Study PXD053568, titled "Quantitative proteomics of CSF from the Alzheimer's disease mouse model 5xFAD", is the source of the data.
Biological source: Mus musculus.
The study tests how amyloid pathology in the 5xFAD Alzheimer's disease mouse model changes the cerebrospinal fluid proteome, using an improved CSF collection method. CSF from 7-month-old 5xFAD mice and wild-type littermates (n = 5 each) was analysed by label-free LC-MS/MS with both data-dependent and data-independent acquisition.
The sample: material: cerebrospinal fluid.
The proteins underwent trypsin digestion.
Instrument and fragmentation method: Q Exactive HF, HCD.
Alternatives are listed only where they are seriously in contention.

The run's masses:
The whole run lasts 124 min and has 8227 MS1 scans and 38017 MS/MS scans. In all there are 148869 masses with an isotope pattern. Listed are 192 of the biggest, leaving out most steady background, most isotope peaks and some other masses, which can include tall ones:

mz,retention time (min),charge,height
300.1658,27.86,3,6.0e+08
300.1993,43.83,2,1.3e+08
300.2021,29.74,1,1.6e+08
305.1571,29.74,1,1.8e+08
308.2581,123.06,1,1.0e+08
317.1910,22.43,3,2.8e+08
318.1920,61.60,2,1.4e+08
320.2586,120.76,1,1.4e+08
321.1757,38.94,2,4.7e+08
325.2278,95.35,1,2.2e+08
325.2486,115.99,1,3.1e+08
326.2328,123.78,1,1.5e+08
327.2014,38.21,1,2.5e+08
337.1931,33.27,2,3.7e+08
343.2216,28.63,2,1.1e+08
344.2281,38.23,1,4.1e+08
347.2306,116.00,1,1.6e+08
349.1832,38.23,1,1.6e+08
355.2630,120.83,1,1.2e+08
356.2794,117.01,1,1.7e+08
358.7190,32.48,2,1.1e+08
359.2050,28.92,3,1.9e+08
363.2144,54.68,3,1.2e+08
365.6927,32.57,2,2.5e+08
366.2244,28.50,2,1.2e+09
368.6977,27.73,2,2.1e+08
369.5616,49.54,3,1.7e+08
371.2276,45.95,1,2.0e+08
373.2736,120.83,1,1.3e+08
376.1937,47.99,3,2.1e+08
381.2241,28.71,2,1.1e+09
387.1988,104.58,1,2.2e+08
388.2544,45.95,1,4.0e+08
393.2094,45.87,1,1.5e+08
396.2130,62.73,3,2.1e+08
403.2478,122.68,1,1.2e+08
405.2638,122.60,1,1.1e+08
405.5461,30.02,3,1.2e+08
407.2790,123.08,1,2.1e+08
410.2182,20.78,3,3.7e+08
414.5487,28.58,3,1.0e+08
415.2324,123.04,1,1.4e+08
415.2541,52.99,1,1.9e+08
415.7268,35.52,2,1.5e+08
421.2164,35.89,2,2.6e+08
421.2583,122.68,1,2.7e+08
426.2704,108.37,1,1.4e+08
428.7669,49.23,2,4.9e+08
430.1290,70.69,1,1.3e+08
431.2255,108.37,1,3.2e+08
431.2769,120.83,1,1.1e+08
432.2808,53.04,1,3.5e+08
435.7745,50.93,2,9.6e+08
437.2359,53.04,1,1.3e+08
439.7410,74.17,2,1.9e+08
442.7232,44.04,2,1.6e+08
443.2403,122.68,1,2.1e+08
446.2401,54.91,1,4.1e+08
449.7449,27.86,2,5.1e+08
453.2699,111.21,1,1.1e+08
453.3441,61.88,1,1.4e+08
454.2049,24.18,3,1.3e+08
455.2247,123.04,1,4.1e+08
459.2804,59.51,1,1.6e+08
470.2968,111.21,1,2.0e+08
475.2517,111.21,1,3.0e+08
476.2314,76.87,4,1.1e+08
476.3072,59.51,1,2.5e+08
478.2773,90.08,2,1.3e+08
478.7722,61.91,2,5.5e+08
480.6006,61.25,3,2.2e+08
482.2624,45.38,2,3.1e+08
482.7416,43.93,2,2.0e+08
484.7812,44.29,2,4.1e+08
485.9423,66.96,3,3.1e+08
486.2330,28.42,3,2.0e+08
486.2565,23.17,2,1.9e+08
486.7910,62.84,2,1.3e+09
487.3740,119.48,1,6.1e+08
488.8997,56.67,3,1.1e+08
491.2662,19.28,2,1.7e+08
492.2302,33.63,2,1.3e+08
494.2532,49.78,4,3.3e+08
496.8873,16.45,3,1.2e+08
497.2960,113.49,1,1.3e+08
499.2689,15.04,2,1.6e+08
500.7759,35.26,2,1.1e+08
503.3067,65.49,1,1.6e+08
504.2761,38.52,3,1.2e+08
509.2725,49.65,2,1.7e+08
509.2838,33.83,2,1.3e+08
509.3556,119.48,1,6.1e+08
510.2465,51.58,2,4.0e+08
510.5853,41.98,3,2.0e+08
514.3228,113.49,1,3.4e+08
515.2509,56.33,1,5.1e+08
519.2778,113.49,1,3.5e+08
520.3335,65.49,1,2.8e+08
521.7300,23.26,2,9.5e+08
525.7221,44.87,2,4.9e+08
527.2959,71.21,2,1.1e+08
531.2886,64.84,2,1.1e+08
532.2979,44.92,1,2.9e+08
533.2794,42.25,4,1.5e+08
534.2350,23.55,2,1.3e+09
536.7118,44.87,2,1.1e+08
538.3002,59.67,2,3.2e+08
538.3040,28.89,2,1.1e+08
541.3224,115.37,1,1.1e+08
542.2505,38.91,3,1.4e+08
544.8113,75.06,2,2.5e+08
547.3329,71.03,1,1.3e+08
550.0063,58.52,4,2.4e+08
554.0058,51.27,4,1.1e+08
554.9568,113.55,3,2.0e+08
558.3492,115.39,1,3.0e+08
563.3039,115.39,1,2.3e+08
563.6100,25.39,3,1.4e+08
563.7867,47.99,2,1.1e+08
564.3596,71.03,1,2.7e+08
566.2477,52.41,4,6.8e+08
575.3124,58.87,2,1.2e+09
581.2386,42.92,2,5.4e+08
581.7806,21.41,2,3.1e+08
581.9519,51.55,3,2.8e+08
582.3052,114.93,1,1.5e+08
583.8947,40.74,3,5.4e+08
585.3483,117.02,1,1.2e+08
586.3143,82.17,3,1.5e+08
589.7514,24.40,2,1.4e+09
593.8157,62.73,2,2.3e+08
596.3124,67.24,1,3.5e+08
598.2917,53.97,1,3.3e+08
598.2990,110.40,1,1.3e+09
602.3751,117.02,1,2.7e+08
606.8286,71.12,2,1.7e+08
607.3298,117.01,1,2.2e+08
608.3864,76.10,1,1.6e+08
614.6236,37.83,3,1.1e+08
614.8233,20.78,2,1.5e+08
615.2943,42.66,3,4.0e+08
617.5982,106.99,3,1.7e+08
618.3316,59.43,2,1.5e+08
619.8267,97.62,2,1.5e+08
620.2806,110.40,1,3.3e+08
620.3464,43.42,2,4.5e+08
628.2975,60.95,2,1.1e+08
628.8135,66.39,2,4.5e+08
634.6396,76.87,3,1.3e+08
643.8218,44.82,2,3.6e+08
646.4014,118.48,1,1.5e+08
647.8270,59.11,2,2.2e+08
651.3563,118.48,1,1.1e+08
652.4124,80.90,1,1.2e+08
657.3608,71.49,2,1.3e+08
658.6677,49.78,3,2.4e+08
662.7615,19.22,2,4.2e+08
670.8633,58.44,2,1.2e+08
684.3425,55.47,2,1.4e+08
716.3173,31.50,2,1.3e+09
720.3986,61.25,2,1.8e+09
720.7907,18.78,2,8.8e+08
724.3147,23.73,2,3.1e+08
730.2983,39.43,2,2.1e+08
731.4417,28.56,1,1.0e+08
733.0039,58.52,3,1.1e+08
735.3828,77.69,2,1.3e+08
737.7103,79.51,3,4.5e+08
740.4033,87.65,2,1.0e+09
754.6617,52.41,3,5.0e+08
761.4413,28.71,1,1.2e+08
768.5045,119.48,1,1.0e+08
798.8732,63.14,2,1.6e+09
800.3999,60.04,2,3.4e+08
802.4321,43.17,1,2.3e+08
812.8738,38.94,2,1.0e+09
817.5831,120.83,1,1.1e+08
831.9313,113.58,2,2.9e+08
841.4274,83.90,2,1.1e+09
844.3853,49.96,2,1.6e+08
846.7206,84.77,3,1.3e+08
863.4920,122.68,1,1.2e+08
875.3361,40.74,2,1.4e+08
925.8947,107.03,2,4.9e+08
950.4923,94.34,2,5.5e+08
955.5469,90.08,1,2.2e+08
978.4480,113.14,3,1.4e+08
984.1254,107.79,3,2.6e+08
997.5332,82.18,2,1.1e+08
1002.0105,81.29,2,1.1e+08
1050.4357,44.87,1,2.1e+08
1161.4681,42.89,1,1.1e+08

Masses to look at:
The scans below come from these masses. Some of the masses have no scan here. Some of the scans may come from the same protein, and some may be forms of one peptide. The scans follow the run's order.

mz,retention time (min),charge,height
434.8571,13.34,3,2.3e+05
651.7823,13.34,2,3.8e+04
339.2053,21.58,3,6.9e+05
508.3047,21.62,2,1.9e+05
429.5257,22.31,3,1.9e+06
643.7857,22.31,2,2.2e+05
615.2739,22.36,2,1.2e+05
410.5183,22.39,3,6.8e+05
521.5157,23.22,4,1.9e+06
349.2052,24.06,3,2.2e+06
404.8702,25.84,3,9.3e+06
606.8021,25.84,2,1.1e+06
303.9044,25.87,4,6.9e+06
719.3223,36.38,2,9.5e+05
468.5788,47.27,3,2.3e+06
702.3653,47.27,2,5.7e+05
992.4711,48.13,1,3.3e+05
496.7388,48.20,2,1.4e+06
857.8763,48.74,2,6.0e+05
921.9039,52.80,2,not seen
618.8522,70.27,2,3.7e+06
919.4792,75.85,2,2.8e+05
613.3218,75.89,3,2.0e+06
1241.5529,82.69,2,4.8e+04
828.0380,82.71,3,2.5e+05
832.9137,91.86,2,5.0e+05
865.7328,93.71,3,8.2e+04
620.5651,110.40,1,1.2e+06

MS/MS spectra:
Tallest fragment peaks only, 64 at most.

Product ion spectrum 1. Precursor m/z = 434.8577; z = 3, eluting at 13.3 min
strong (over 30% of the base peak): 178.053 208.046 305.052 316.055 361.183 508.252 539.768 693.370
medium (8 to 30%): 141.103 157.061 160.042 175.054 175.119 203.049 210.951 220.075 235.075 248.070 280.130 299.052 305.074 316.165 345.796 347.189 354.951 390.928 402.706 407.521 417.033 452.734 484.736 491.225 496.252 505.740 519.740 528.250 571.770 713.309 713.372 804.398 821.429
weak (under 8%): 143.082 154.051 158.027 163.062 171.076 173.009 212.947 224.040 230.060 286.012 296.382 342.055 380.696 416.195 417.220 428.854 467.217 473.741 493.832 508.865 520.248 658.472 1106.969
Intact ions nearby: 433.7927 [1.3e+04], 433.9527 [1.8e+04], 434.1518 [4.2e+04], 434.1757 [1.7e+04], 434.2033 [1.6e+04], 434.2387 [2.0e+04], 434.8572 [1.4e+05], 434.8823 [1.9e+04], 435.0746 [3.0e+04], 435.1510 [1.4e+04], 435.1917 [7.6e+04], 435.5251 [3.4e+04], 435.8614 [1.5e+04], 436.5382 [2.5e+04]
Annotated peaks:
  175.119 y1
  220.075 a2
  230.060 b2-H2O
  248.070 b2
  347.189 y5^2
  361.183 y3
  402.706 y6-NH3^2
  428.854 p-H2O^3
  452.734 y7-CH4SO^2
  484.736 y7^2
  491.225 y4-NH3
  496.252 y8-CH4SO^2
  508.252 y4
  519.740 y8-NH3^2
  528.250 y8^2
  539.768 y9-CH4SO^2
  571.770 y9^2
  693.370 y5
  804.398 y6-NH3
  821.429 y6
Best candidate: C[+57.0215]SSM[+15.9949]QK[+57.0215]FGER
Confidence: fairly high, 90%
Source protein: Albumin (Alb, P07724)

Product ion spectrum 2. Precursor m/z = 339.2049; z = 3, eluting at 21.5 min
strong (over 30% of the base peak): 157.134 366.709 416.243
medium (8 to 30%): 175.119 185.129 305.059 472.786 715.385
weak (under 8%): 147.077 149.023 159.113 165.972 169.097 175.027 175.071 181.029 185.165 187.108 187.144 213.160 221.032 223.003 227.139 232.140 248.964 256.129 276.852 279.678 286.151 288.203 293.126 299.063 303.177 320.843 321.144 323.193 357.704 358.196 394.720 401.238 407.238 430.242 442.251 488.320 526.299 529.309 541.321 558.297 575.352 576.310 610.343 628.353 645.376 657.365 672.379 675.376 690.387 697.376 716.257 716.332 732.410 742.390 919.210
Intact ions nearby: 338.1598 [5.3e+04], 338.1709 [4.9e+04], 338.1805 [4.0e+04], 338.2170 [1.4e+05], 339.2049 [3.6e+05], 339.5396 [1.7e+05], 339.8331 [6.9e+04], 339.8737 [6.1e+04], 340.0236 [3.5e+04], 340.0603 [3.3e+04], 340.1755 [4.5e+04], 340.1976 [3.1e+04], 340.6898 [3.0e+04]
Annotated peaks:
  147.077 int. SS-CO
  157.134 a2
  159.113 int. VS-CO
  169.097 int. VS-H2O
  175.071 int. SS
  175.119 y1
  185.129 b2
  185.165 int. LV-CO
  187.108 int. VS
  213.160 int. LV
  279.678 y4^2
  286.151 y2-NH3
  303.177 y2
  323.193 y5^2
  357.704 y6-H2O^2
  358.196 y6-NH3^2
  366.709 y6^2
  407.238 y7-H2O^2
  416.243 y7^2
  430.242 int. SSVR
  442.251 y3-NH3
  472.786 y8^2
  541.321 y4-NH3
  628.353 y5-NH3
  645.376 y5
  715.385 y6-NH3
  732.410 y6
Best candidate: ALVSSVRQR
Confidence: high, 99%
Source protein: Albumin (Alb, P07724)

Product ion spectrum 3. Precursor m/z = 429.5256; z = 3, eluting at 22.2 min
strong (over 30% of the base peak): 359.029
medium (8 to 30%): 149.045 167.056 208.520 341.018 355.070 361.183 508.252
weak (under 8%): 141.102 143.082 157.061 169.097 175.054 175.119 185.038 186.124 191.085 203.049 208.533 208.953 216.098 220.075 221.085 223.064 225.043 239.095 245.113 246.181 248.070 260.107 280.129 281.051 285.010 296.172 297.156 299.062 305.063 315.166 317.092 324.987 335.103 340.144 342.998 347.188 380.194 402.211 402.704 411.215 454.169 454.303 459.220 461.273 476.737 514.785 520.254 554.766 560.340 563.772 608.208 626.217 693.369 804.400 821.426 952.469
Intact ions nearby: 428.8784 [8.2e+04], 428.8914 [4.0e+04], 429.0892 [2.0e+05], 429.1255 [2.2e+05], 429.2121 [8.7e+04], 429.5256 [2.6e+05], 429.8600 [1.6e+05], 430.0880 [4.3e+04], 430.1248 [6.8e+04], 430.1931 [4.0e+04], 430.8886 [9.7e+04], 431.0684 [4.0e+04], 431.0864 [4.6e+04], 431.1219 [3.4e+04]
Compared with scan 1, the neutral mass is about 16.00 Da lighter. Recurring here: scan 1's b2, y1, y3, y4, y5, y5^2 and y6. Shifted by that mass, divided by the ion's charge: that scan's y7^2 to 476.737, y8^2 to 520.254, y9^2 to 563.772.
Annotated peaks:
  175.119 y1
  220.075 a2
  248.070 b2
  317.092 b3-H2O
  335.103 b3
  347.188 y5^2
  361.183 y3
  402.211 y6-H2O^2
  402.704 y6-NH3^2
  411.215 y6^2
  476.737 y7^2
  508.252 y4
  520.254 y8^2
  554.766 y9-H2O^2
  563.772 y9^2
  693.369 y5
  804.400 y6-NH3
  821.426 y6
  952.469 y7
Best candidate: C[+57.0215]SSMQK[+57.0215]FGER
Confidence: fairly high, 90%
Source protein: Albumin (Alb, P07724)

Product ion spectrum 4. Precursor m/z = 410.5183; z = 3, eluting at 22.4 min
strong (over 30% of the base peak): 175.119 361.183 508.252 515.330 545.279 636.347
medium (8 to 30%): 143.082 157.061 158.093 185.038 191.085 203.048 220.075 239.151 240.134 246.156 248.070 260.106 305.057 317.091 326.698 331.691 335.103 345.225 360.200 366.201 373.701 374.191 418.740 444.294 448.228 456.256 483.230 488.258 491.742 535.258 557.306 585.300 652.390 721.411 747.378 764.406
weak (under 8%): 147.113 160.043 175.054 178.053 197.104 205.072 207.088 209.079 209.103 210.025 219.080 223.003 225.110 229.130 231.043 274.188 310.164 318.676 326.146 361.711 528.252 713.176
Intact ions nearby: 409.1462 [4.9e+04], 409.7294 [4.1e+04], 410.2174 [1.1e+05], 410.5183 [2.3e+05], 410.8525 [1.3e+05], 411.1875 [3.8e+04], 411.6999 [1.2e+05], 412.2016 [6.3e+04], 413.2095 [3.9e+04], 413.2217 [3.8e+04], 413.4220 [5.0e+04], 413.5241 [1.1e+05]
Against scan 3, this peptide measures about 57.02 Da lighter. The peaks in common include scan 3's b2, b3, y1, y3 and y4. Shifted by that mass, divided by the ion's charge: scan 3's y5 to 636.347, y5^2 to 318.676, y6 to 764.406, y7^2 to 448.228, y8^2 to 491.742.
Annotated peaks:
  158.093 y1-NH3
  175.119 y1
  191.085 int. SM-CO
  219.080 int. SM
  220.075 a2
  248.070 b2
  260.106 int. MQ
  310.164 y5-NH3^2
  317.091 b3-H2O
  318.676 y5^2
  335.103 b3
  361.183 y3
  373.701 y6-H2O^2
  374.191 y6-NH3^2
  448.228 y7^2
  483.230 y8-NH3^2
  491.742 y8^2
  508.252 y4
  535.258 y9^2
  636.347 y5
  747.378 y6-NH3
  764.406 y6
Best candidate: C[+57.0215]SSMQKFGER
Confidence: high, 99%
Source protein: Albumin (Alb, P07724)

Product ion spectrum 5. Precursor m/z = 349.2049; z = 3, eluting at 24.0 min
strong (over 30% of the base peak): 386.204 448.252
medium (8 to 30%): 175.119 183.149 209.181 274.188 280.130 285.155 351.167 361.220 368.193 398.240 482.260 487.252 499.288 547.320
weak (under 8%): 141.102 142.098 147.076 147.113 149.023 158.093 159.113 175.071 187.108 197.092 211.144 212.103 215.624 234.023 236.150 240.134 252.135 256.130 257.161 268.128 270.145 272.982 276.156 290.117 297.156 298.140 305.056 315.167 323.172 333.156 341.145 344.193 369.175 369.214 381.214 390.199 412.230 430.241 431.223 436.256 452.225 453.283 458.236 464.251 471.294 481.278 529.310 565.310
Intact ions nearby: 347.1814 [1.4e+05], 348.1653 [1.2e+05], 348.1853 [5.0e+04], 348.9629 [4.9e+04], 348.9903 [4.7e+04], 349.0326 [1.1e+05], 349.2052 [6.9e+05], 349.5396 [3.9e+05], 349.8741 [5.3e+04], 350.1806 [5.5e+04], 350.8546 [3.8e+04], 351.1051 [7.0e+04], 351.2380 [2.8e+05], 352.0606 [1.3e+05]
Annotated peaks:
  147.076 int. SS-CO
  158.093 y1-NH3
  159.113 int. VS-CO
  175.071 int. SS
  175.119 y1
  187.108 int. VS
  215.624 y4-H2O^2
  257.161 y2-NH3
  274.188 y2
  297.156 b2-H2O
  298.140 b2-NH3
  315.167 b2
  344.193 y3-NH3
  361.220 y3
  368.193 b3-H2O
  369.175 b3-NH3
  386.204 b3
  430.241 y4-H2O
  431.223 y4-NH3
  448.252 y4
  471.294 a4
  481.278 b4-H2O
  482.260 b4-NH3
  499.288 b4
  529.310 y5-H2O
  547.320 y5
Best candidate: [+57.0215]-EKALVSSVR
Confidence: medium, 65%
Competing matches: EK[+57.0215]ALVSSVR (very low, 10%)
Source protein: Albumin (Alb, P07724), if the peptide is right

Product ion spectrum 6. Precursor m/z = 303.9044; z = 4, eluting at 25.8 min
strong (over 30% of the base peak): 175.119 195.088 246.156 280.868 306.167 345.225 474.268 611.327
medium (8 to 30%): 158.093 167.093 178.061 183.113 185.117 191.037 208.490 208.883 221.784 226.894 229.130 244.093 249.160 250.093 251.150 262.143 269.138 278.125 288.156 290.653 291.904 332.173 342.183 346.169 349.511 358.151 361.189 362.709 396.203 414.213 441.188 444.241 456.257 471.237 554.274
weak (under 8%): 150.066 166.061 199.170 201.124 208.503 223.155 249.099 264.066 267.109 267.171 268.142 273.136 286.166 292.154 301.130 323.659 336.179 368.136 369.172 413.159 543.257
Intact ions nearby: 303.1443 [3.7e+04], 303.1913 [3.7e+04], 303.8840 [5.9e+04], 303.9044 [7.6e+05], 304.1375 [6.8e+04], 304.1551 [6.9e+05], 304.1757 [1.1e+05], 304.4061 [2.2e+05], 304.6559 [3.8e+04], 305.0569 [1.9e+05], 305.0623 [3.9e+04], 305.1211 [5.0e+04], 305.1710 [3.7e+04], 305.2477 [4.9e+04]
Annotated peaks:
  158.093 y1-NH3
  167.093 int. GH-CO
  175.119 y1
  195.088 int. GH
  223.155 int. LH-CO
  229.130 y2-NH3
  246.156 y2
  249.099 int. HE-H2O
  251.150 int. LH
  267.109 int. HE
  273.136 int. HY-CO
  301.130 int. HY
  306.167 y5^2
  342.183 y8^3
  345.225 y3
  358.151 int. GHY
  361.189 y9^3
  362.709 y6^2
  414.213 int. HYL
  444.241 y7^2
  456.257 y4-H2O
  471.237 int. GHYL
  474.268 y4
  543.257 int. YLHE
  611.327 y5
Best candidate: MGHYLHEVAR
Confidence: high, 99%
Source protein: Albumin (Alb, P07724)

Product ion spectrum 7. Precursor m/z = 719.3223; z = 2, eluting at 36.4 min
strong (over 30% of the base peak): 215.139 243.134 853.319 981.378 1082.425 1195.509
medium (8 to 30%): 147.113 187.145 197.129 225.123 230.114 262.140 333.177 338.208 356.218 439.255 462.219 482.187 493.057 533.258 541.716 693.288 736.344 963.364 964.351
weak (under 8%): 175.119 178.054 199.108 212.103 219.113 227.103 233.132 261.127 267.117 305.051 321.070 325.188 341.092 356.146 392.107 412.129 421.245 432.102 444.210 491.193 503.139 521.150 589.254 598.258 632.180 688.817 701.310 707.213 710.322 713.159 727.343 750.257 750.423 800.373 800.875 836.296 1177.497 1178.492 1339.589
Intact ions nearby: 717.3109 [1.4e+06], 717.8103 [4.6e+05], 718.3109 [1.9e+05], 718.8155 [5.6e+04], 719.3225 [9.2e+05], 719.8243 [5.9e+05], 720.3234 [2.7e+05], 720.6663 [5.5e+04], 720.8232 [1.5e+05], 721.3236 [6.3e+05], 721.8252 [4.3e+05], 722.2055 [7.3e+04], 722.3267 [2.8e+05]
Annotated peaks:
  147.113 y1
  212.103 int. TQ-H2O
  215.139 a2
  225.123 b2-H2O
  230.114 int. TQ
  243.134 b2
  262.140 y2
  321.070 int. C[+57.0215]C[+57.0215]
  333.177 y3
  338.208 b3-H2O
  356.218 b3
  392.107 int. C[+57.0215]C[+57.0215]A
  439.255 b4-H2O
  444.210 y4-H2O
  462.219 y4
  482.187 y8-H2O^2
  491.193 y8^2
  521.150 int. C[+57.0215]C[+57.0215]AE
  533.258 y5
  541.716 y9^2
  589.254 y10-H2O^2
  598.258 y10^2
  693.288 y6
  710.322 p-H2O^2
  727.343 b6-H2O
  836.296 y7-NH3
  853.319 y7
  963.364 y8-H2O
  964.351 y8-NH3
  981.378 y8
  1082.425 y9
  1177.497 y10-H2O
  1178.492 y10-NH3
  1195.509 y10
Best candidate: EILTQC[+57.0215]C[+57.0215]AEADK
Confidence: high, 99%
Source protein: Albumin (Alb, P07724)

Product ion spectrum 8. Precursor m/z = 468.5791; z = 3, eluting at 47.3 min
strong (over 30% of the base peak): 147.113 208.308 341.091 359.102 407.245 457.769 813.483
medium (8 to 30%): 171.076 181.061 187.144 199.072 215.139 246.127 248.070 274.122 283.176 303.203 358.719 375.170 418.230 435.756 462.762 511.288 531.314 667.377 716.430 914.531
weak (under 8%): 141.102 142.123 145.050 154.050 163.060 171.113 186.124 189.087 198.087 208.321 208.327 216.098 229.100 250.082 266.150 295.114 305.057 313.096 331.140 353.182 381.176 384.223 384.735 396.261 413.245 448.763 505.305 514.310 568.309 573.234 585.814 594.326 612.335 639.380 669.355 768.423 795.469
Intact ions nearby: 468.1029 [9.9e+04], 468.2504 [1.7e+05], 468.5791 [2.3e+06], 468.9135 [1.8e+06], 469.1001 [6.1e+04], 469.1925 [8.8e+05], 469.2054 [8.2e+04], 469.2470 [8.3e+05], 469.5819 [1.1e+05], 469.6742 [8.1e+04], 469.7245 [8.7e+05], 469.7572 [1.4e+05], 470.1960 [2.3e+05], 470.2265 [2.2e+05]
Annotated peaks:
  147.113 y1
  187.144 int. LT-CO
  189.087 a2
  199.072 b2-H2O
  215.139 int. LT
  246.127 int. C[+57.0215]L-CO
  248.070 int. SC[+57.0215]
  274.122 int. C[+57.0215]L
  283.176 int. PK[+57.0215]
  303.203 y3
  358.719 y6^2
  359.102 b3-H2O
  375.170 int. C[+57.0215]LT
  384.223 int. TPK[+57.0215]
  396.261 int. PK[+57.0215]L
  407.245 y7^2
  418.230 y4
  448.763 y8-H2O^2
  457.769 y8^2
  505.305 y9-H2O^2
  511.288 int. PK[+57.0215]LD
  514.310 y9^2
  531.314 y5
  568.309 int. PK[+57.0215]LDG
  573.234 b5-H2O
  585.814 y10-NH3^2
  594.326 y10^2
  667.377 int. PK[+57.0215]LDGV
  716.430 y6
  795.469 y7-H2O
  813.483 y7
  914.531 y8
Best candidate: ESC[+57.0215]LTPK[+57.0215]LDGVK
Confidence: fairly high, 90%
Source protein: Albumin (Alb, P07724)

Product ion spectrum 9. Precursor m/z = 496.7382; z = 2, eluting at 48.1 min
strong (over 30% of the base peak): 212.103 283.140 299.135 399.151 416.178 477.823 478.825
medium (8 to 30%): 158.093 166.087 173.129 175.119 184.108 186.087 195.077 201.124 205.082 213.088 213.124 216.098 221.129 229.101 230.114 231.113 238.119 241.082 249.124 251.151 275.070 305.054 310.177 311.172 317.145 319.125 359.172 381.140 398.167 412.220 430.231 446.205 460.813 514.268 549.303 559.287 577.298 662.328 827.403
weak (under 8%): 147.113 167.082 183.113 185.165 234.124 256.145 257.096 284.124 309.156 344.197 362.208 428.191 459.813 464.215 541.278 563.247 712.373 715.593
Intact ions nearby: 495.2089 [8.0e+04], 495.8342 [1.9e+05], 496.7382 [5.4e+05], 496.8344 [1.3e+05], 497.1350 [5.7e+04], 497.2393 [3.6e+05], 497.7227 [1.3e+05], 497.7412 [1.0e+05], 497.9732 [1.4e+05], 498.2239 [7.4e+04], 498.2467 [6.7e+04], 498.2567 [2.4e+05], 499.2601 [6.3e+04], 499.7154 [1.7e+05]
Annotated peaks:
  173.129 a2
  183.113 b2-H2O
  201.124 b2
  205.082 y2
  283.140 int. PNA
  299.135 int. SQT-H2O
  311.172 b3-H2O
  317.145 int. SQT
  319.125 y3
  359.172 int. FPN
  398.167 y4-H2O
  399.151 y4-NH3
  412.220 b4-H2O
  416.178 y4
  430.231 b4
  464.215 int. SQTF
  549.303 a5
  559.287 b5-H2O
  563.247 y5
  577.298 b5
Best candidate: LSQTFPNAD
Confidence: high, 99%
Source protein: Albumin (Alb, P07724)

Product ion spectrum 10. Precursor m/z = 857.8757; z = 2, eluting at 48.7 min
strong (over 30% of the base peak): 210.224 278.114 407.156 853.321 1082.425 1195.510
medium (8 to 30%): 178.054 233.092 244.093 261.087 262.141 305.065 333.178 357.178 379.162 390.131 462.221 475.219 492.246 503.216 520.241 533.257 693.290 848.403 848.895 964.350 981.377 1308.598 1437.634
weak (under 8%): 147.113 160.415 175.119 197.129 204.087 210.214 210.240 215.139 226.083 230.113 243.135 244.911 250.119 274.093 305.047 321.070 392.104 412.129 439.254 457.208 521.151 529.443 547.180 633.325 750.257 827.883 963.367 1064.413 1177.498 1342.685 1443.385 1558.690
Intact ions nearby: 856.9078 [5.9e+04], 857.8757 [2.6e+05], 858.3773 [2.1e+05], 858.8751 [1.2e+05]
Compared with scan 7, this peptide measures about 277.11 Da heavier. Recurring here: that scan's y3, y4, y5, y6, y7, y8, y9 and y10. Moved by the same mass: that scan's b2 to 520.241 (b4 here), b3 to 633.325 (b5 here).
Annotated peaks:
  147.113 y1
  197.129 int. LT-H2O
  215.139 int. LT
  226.083 int. NE-H2O
  230.113 int. TQ
  243.135 int. EI
  244.093 int. NE
  250.119 a2
  261.087 b2-NH3
  262.141 y2
  278.114 b2
  321.070 int. C[+57.0215]C[+57.0215]
  333.178 y3
  357.178 int. NEI
  379.162 a3
  390.131 b3-NH3
  392.104 int. C[+57.0215]C[+57.0215]A
  407.156 b3
  462.221 y4
  492.246 a4
  503.216 b4-NH3
  520.241 b4
  521.151 int. C[+57.0215]C[+57.0215]AE
  533.257 y5
  633.325 b5
  693.290 y6
  853.321 y7
  963.367 y8-H2O
  964.350 y8-NH3
  981.377 y8
  1064.413 y9-H2O
  1082.425 y9
  1177.498 y10-H2O
  1195.510 y10
  1308.598 y11
  1437.634 y12
Best candidate: YNEILTQC[+57.0215]C[+57.0215]AEADK
Confidence: high, 99%
Source protein: Albumin (Alb, P07724)

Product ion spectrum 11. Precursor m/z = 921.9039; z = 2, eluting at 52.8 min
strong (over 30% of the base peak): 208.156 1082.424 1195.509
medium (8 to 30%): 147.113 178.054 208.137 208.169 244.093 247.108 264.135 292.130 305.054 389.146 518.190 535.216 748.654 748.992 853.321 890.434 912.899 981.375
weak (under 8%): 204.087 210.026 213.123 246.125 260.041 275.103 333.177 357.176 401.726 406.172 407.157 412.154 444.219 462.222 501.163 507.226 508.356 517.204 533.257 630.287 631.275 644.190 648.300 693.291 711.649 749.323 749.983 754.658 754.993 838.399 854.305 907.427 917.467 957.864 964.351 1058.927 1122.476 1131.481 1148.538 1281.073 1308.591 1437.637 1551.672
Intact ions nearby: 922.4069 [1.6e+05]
Compared with scan 10, this peptide measures about 128.06 Da heavier. Shared peaks include scan 10's y5, y6, y7, y8, y9, y10, y11 and y12. Shifted by that mass: that scan's b2 to 406.172 (b3 here), b3 to 535.216 (b4 here), b4 to 648.300 (b5 here).
Annotated peaks:
  147.113 y1
  244.093 int. NE
  264.135 a2
  275.103 b2-NH3
  292.130 b2
  333.177 y3
  357.176 int. NEI
  389.146 b3-NH3
  406.172 b3
  407.157 int. YNE
  462.222 y4
  517.204 b4-H2O
  518.190 b4-NH3
  533.257 y5
  535.216 b4
  630.287 b5-H2O
  631.275 b5-NH3
  648.300 b5
  693.291 y6
  853.321 y7
  912.899 p-H2O^2
  964.351 y8-NH3
  981.375 y8
  1082.424 y9
  1195.509 y10
  1308.591 y11
  1437.637 y12
  1551.672 y13
Best candidate: QYNEILTQC[+57.0215]C[+57.0215]AEADK
Confidence: high, 99%
Source protein: Albumin (Alb, P07724)

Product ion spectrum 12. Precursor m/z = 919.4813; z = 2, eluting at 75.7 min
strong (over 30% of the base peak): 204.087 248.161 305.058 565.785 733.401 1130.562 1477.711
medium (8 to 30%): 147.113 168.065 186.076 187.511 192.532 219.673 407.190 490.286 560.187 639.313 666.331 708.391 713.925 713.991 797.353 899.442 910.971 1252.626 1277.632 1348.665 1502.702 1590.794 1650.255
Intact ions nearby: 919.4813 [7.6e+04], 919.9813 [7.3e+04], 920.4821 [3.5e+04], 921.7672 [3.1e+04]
Annotated peaks:
  147.113 y1
  248.161 y2
  490.286 y4
  565.785 b10^2
  639.313 b11^2
  708.391 y6
  733.401 b6
  910.971 p-NH3^2
  1130.562 b10
  1252.626 y11
  1277.632 b11
  1348.665 b12
  1477.711 b13
  1590.794 b14
Best candidate: RLSQTFPNADFAEITK
Confidence: high, 99%
Source protein: Albumin (Alb, P07724)

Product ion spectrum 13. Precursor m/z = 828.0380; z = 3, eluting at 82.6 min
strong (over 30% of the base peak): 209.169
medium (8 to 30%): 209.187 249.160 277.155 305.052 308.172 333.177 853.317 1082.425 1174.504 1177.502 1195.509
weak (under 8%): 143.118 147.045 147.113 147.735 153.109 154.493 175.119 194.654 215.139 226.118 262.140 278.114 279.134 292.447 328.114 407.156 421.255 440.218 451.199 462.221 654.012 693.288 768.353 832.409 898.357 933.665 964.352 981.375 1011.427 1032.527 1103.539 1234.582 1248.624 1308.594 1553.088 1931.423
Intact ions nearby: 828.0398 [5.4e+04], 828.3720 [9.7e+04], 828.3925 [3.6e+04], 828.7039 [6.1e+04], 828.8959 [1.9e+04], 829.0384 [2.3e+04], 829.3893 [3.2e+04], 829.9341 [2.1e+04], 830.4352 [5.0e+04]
Relative to scan 11, the neutral mass is about 639.30 Da heavier. The peaks in common include scan 11's y3, y4, y6, y7, y8, y9, y10 and y11. Shifted by that mass: that scan's b4 to 1174.504 (b9 here).
Annotated peaks:
  147.113 y1
  215.139 int. LT
  249.160 a2
  262.140 y2
  277.155 b2
  278.114 int. YN
  333.177 y3
  407.156 int. YNE
  440.218 b3
  462.221 y4
  693.288 y6
  768.353 b6
  853.317 y7
  964.352 y8-NH3
  981.375 y8
  1082.425 y9
  1174.504 b9
  1177.502 y10-H2O
  1195.509 y10
  1308.594 y11
Best candidate: LYYAEQYNEILTQC[+57.0215]C[+57.0215]AEADK
Confidence: high, 99%
Source protein: Albumin (Alb, P07724)

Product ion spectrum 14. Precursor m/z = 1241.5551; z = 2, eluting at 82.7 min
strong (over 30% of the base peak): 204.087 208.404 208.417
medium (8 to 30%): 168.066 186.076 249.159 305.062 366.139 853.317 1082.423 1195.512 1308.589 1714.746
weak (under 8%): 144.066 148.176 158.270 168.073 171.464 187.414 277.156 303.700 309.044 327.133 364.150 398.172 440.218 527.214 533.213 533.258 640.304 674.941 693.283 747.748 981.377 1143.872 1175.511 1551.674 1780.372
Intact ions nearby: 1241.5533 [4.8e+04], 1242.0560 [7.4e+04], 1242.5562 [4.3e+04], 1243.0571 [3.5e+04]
Same neutral mass as scan 13, in a different charge state and at about the same time. The peaks in common include scan 13's b2, b3, y6, y7, y8, y9, y10 and y11.
Annotated peaks:
  249.159 a2
  277.156 b2
  364.150 int. YAE
  398.172 int. YYA
  440.218 b3
  527.214 int. YYAE
  533.258 y5
  640.304 b5
  693.283 y6
  853.317 y7
  981.377 y8
  1082.423 y9
  1195.512 y10
  1308.589 y11
  1551.674 y13
  1714.746 y14
Best candidate: LYYAEQYNEILTQC[+57.0215]C[+57.0215]AEADK
Confidence: high, 99%
Source protein: Albumin (Alb, P07724)

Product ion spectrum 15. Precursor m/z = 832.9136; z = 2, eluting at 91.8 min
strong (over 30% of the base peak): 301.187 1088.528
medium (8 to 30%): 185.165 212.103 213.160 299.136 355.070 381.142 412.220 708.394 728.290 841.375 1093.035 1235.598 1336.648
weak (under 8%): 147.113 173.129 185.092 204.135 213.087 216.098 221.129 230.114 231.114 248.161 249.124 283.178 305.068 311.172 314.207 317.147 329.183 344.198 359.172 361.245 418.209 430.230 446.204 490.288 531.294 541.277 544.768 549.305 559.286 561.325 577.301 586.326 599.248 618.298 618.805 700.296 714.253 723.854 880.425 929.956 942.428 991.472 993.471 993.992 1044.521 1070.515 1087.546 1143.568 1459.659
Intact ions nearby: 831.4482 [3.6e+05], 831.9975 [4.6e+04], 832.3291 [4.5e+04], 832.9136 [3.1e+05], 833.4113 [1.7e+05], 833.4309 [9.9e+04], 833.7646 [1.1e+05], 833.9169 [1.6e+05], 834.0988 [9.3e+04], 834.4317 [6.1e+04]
Annotated peaks:
  147.113 y1
  173.129 a2
  212.103 int. QT-H2O
  216.098 int. SQ
  221.129 int. TF-CO
  230.114 int. QT
  231.114 int. TF-H2O
  248.161 y2
  249.124 int. TF
  299.136 int. SQT-H2O
  301.187 a3
  311.172 b3-H2O
  317.147 int. SQT
  329.183 b3
  361.245 y3
  381.142 int. PN[-17.0265]AD
  430.230 b4
  490.288 y4
  544.768 y10^2
  549.305 a5
  559.286 b5-H2O
  561.325 y5
  577.301 b5
  599.248 int. PN[-17.0265]ADFA
  618.298 y11^2
  618.805 y11^2 isotope
  708.394 y6
  723.854 y13-H2O^2
  991.472 y9
  1070.515 y10-H2O
  1088.528 y10
  1235.598 y11
  1336.648 y12
Best candidate: LSQTFPN[-17.0265]ADFAEITK
Confidence: very low, 25%
Source protein: Albumin (Alb, P07724), if the peptide is right

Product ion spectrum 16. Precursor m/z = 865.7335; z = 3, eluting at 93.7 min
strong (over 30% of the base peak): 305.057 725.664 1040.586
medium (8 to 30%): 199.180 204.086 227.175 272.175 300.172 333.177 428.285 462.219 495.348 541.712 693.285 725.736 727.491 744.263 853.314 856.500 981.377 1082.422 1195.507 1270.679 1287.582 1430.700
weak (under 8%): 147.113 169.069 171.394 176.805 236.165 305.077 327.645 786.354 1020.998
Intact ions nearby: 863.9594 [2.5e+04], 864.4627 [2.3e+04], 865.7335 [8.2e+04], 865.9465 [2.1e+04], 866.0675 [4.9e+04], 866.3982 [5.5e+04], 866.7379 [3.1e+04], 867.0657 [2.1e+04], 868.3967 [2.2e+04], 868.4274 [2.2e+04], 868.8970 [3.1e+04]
Compared with scan 14, this peptide measures about 113.08 Da heavier. The peaks in common include scan 14's y6, y7, y8, y9 and y10.
Annotated peaks:
  147.113 y1
  199.180 a2
  227.175 b2
  333.177 y3
  462.219 y4
  541.712 y9^2
  693.285 y6
  853.314 y7
  981.377 y8
  1082.422 y9
  1195.507 y10
  1287.582 b10
Best candidate: LLYYAEQYNEILTQC[+57.0215]C[+57.0215]AEADK
Confidence: high, 99%
Source protein: Albumin (Alb, P07724)

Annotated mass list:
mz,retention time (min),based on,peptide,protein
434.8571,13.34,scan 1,C[+57.0215]SSM[+15.9949]QK[+57.0215]FGER,Alb
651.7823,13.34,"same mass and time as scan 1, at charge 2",C[+57.0215]SSM[+15.9949]QK[+57.0215]FGER,Alb
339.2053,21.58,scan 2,ALVSSVRQR,Alb
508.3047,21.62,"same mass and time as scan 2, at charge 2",ALVSSVRQR,Alb
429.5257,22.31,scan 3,C[+57.0215]SSMQK[+57.0215]FGER,Alb
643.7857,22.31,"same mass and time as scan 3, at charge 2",C[+57.0215]SSMQK[+57.0215]FGER,Alb
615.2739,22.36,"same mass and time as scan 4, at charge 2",C[+57.0215]SSMQKFGER,Alb
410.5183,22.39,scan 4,C[+57.0215]SSMQKFGER,Alb
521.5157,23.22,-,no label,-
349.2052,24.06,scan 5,[+57.0215]-EKALVSSVR (uncertain),"Alb, if the peptide is right"
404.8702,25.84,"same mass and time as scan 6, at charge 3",MGHYLHEVAR,Alb
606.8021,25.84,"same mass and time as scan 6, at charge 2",MGHYLHEVAR,Alb
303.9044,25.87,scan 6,MGHYLHEVAR,Alb
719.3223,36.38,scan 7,EILTQC[+57.0215]C[+57.0215]AEADK,Alb
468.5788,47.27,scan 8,ESC[+57.0215]LTPK[+57.0215]LDGVK,Alb
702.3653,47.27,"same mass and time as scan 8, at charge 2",ESC[+57.0215]LTPK[+57.0215]LDGVK,Alb
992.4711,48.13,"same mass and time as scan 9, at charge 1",LSQTFPNAD,Alb
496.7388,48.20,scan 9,LSQTFPNAD,Alb
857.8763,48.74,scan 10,YNEILTQC[+57.0215]C[+57.0215]AEADK,Alb
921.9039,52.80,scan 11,QYNEILTQC[+57.0215]C[+57.0215]AEADK,Alb
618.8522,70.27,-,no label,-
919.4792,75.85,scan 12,RLSQTFPNADFAEITK,Alb
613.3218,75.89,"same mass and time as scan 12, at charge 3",RLSQTFPNADFAEITK,Alb
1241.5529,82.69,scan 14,LYYAEQYNEILTQC[+57.0215]C[+57.0215]AEADK,Alb
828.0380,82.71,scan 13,LYYAEQYNEILTQC[+57.0215]C[+57.0215]AEADK,Alb
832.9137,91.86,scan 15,LSQTFPN[-17.0265]ADFAEITK (only a guess),"Alb, if the peptide is right"
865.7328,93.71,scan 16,LLYYAEQYNEILTQC[+57.0215]C[+57.0215]AEADK,Alb
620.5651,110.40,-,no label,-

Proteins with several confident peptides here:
- Scans 1, 2, 3, 4, 6, 7, 8, 9, 10, 11, 12, 13, 14 and 16: 11 peptides of Albumin (Alb, P07724). These scans cover residues 159-168, 178-210, 213-221, 224-233 and 242-257 of its 608 residues. Scans 5 and 15 may belong here too.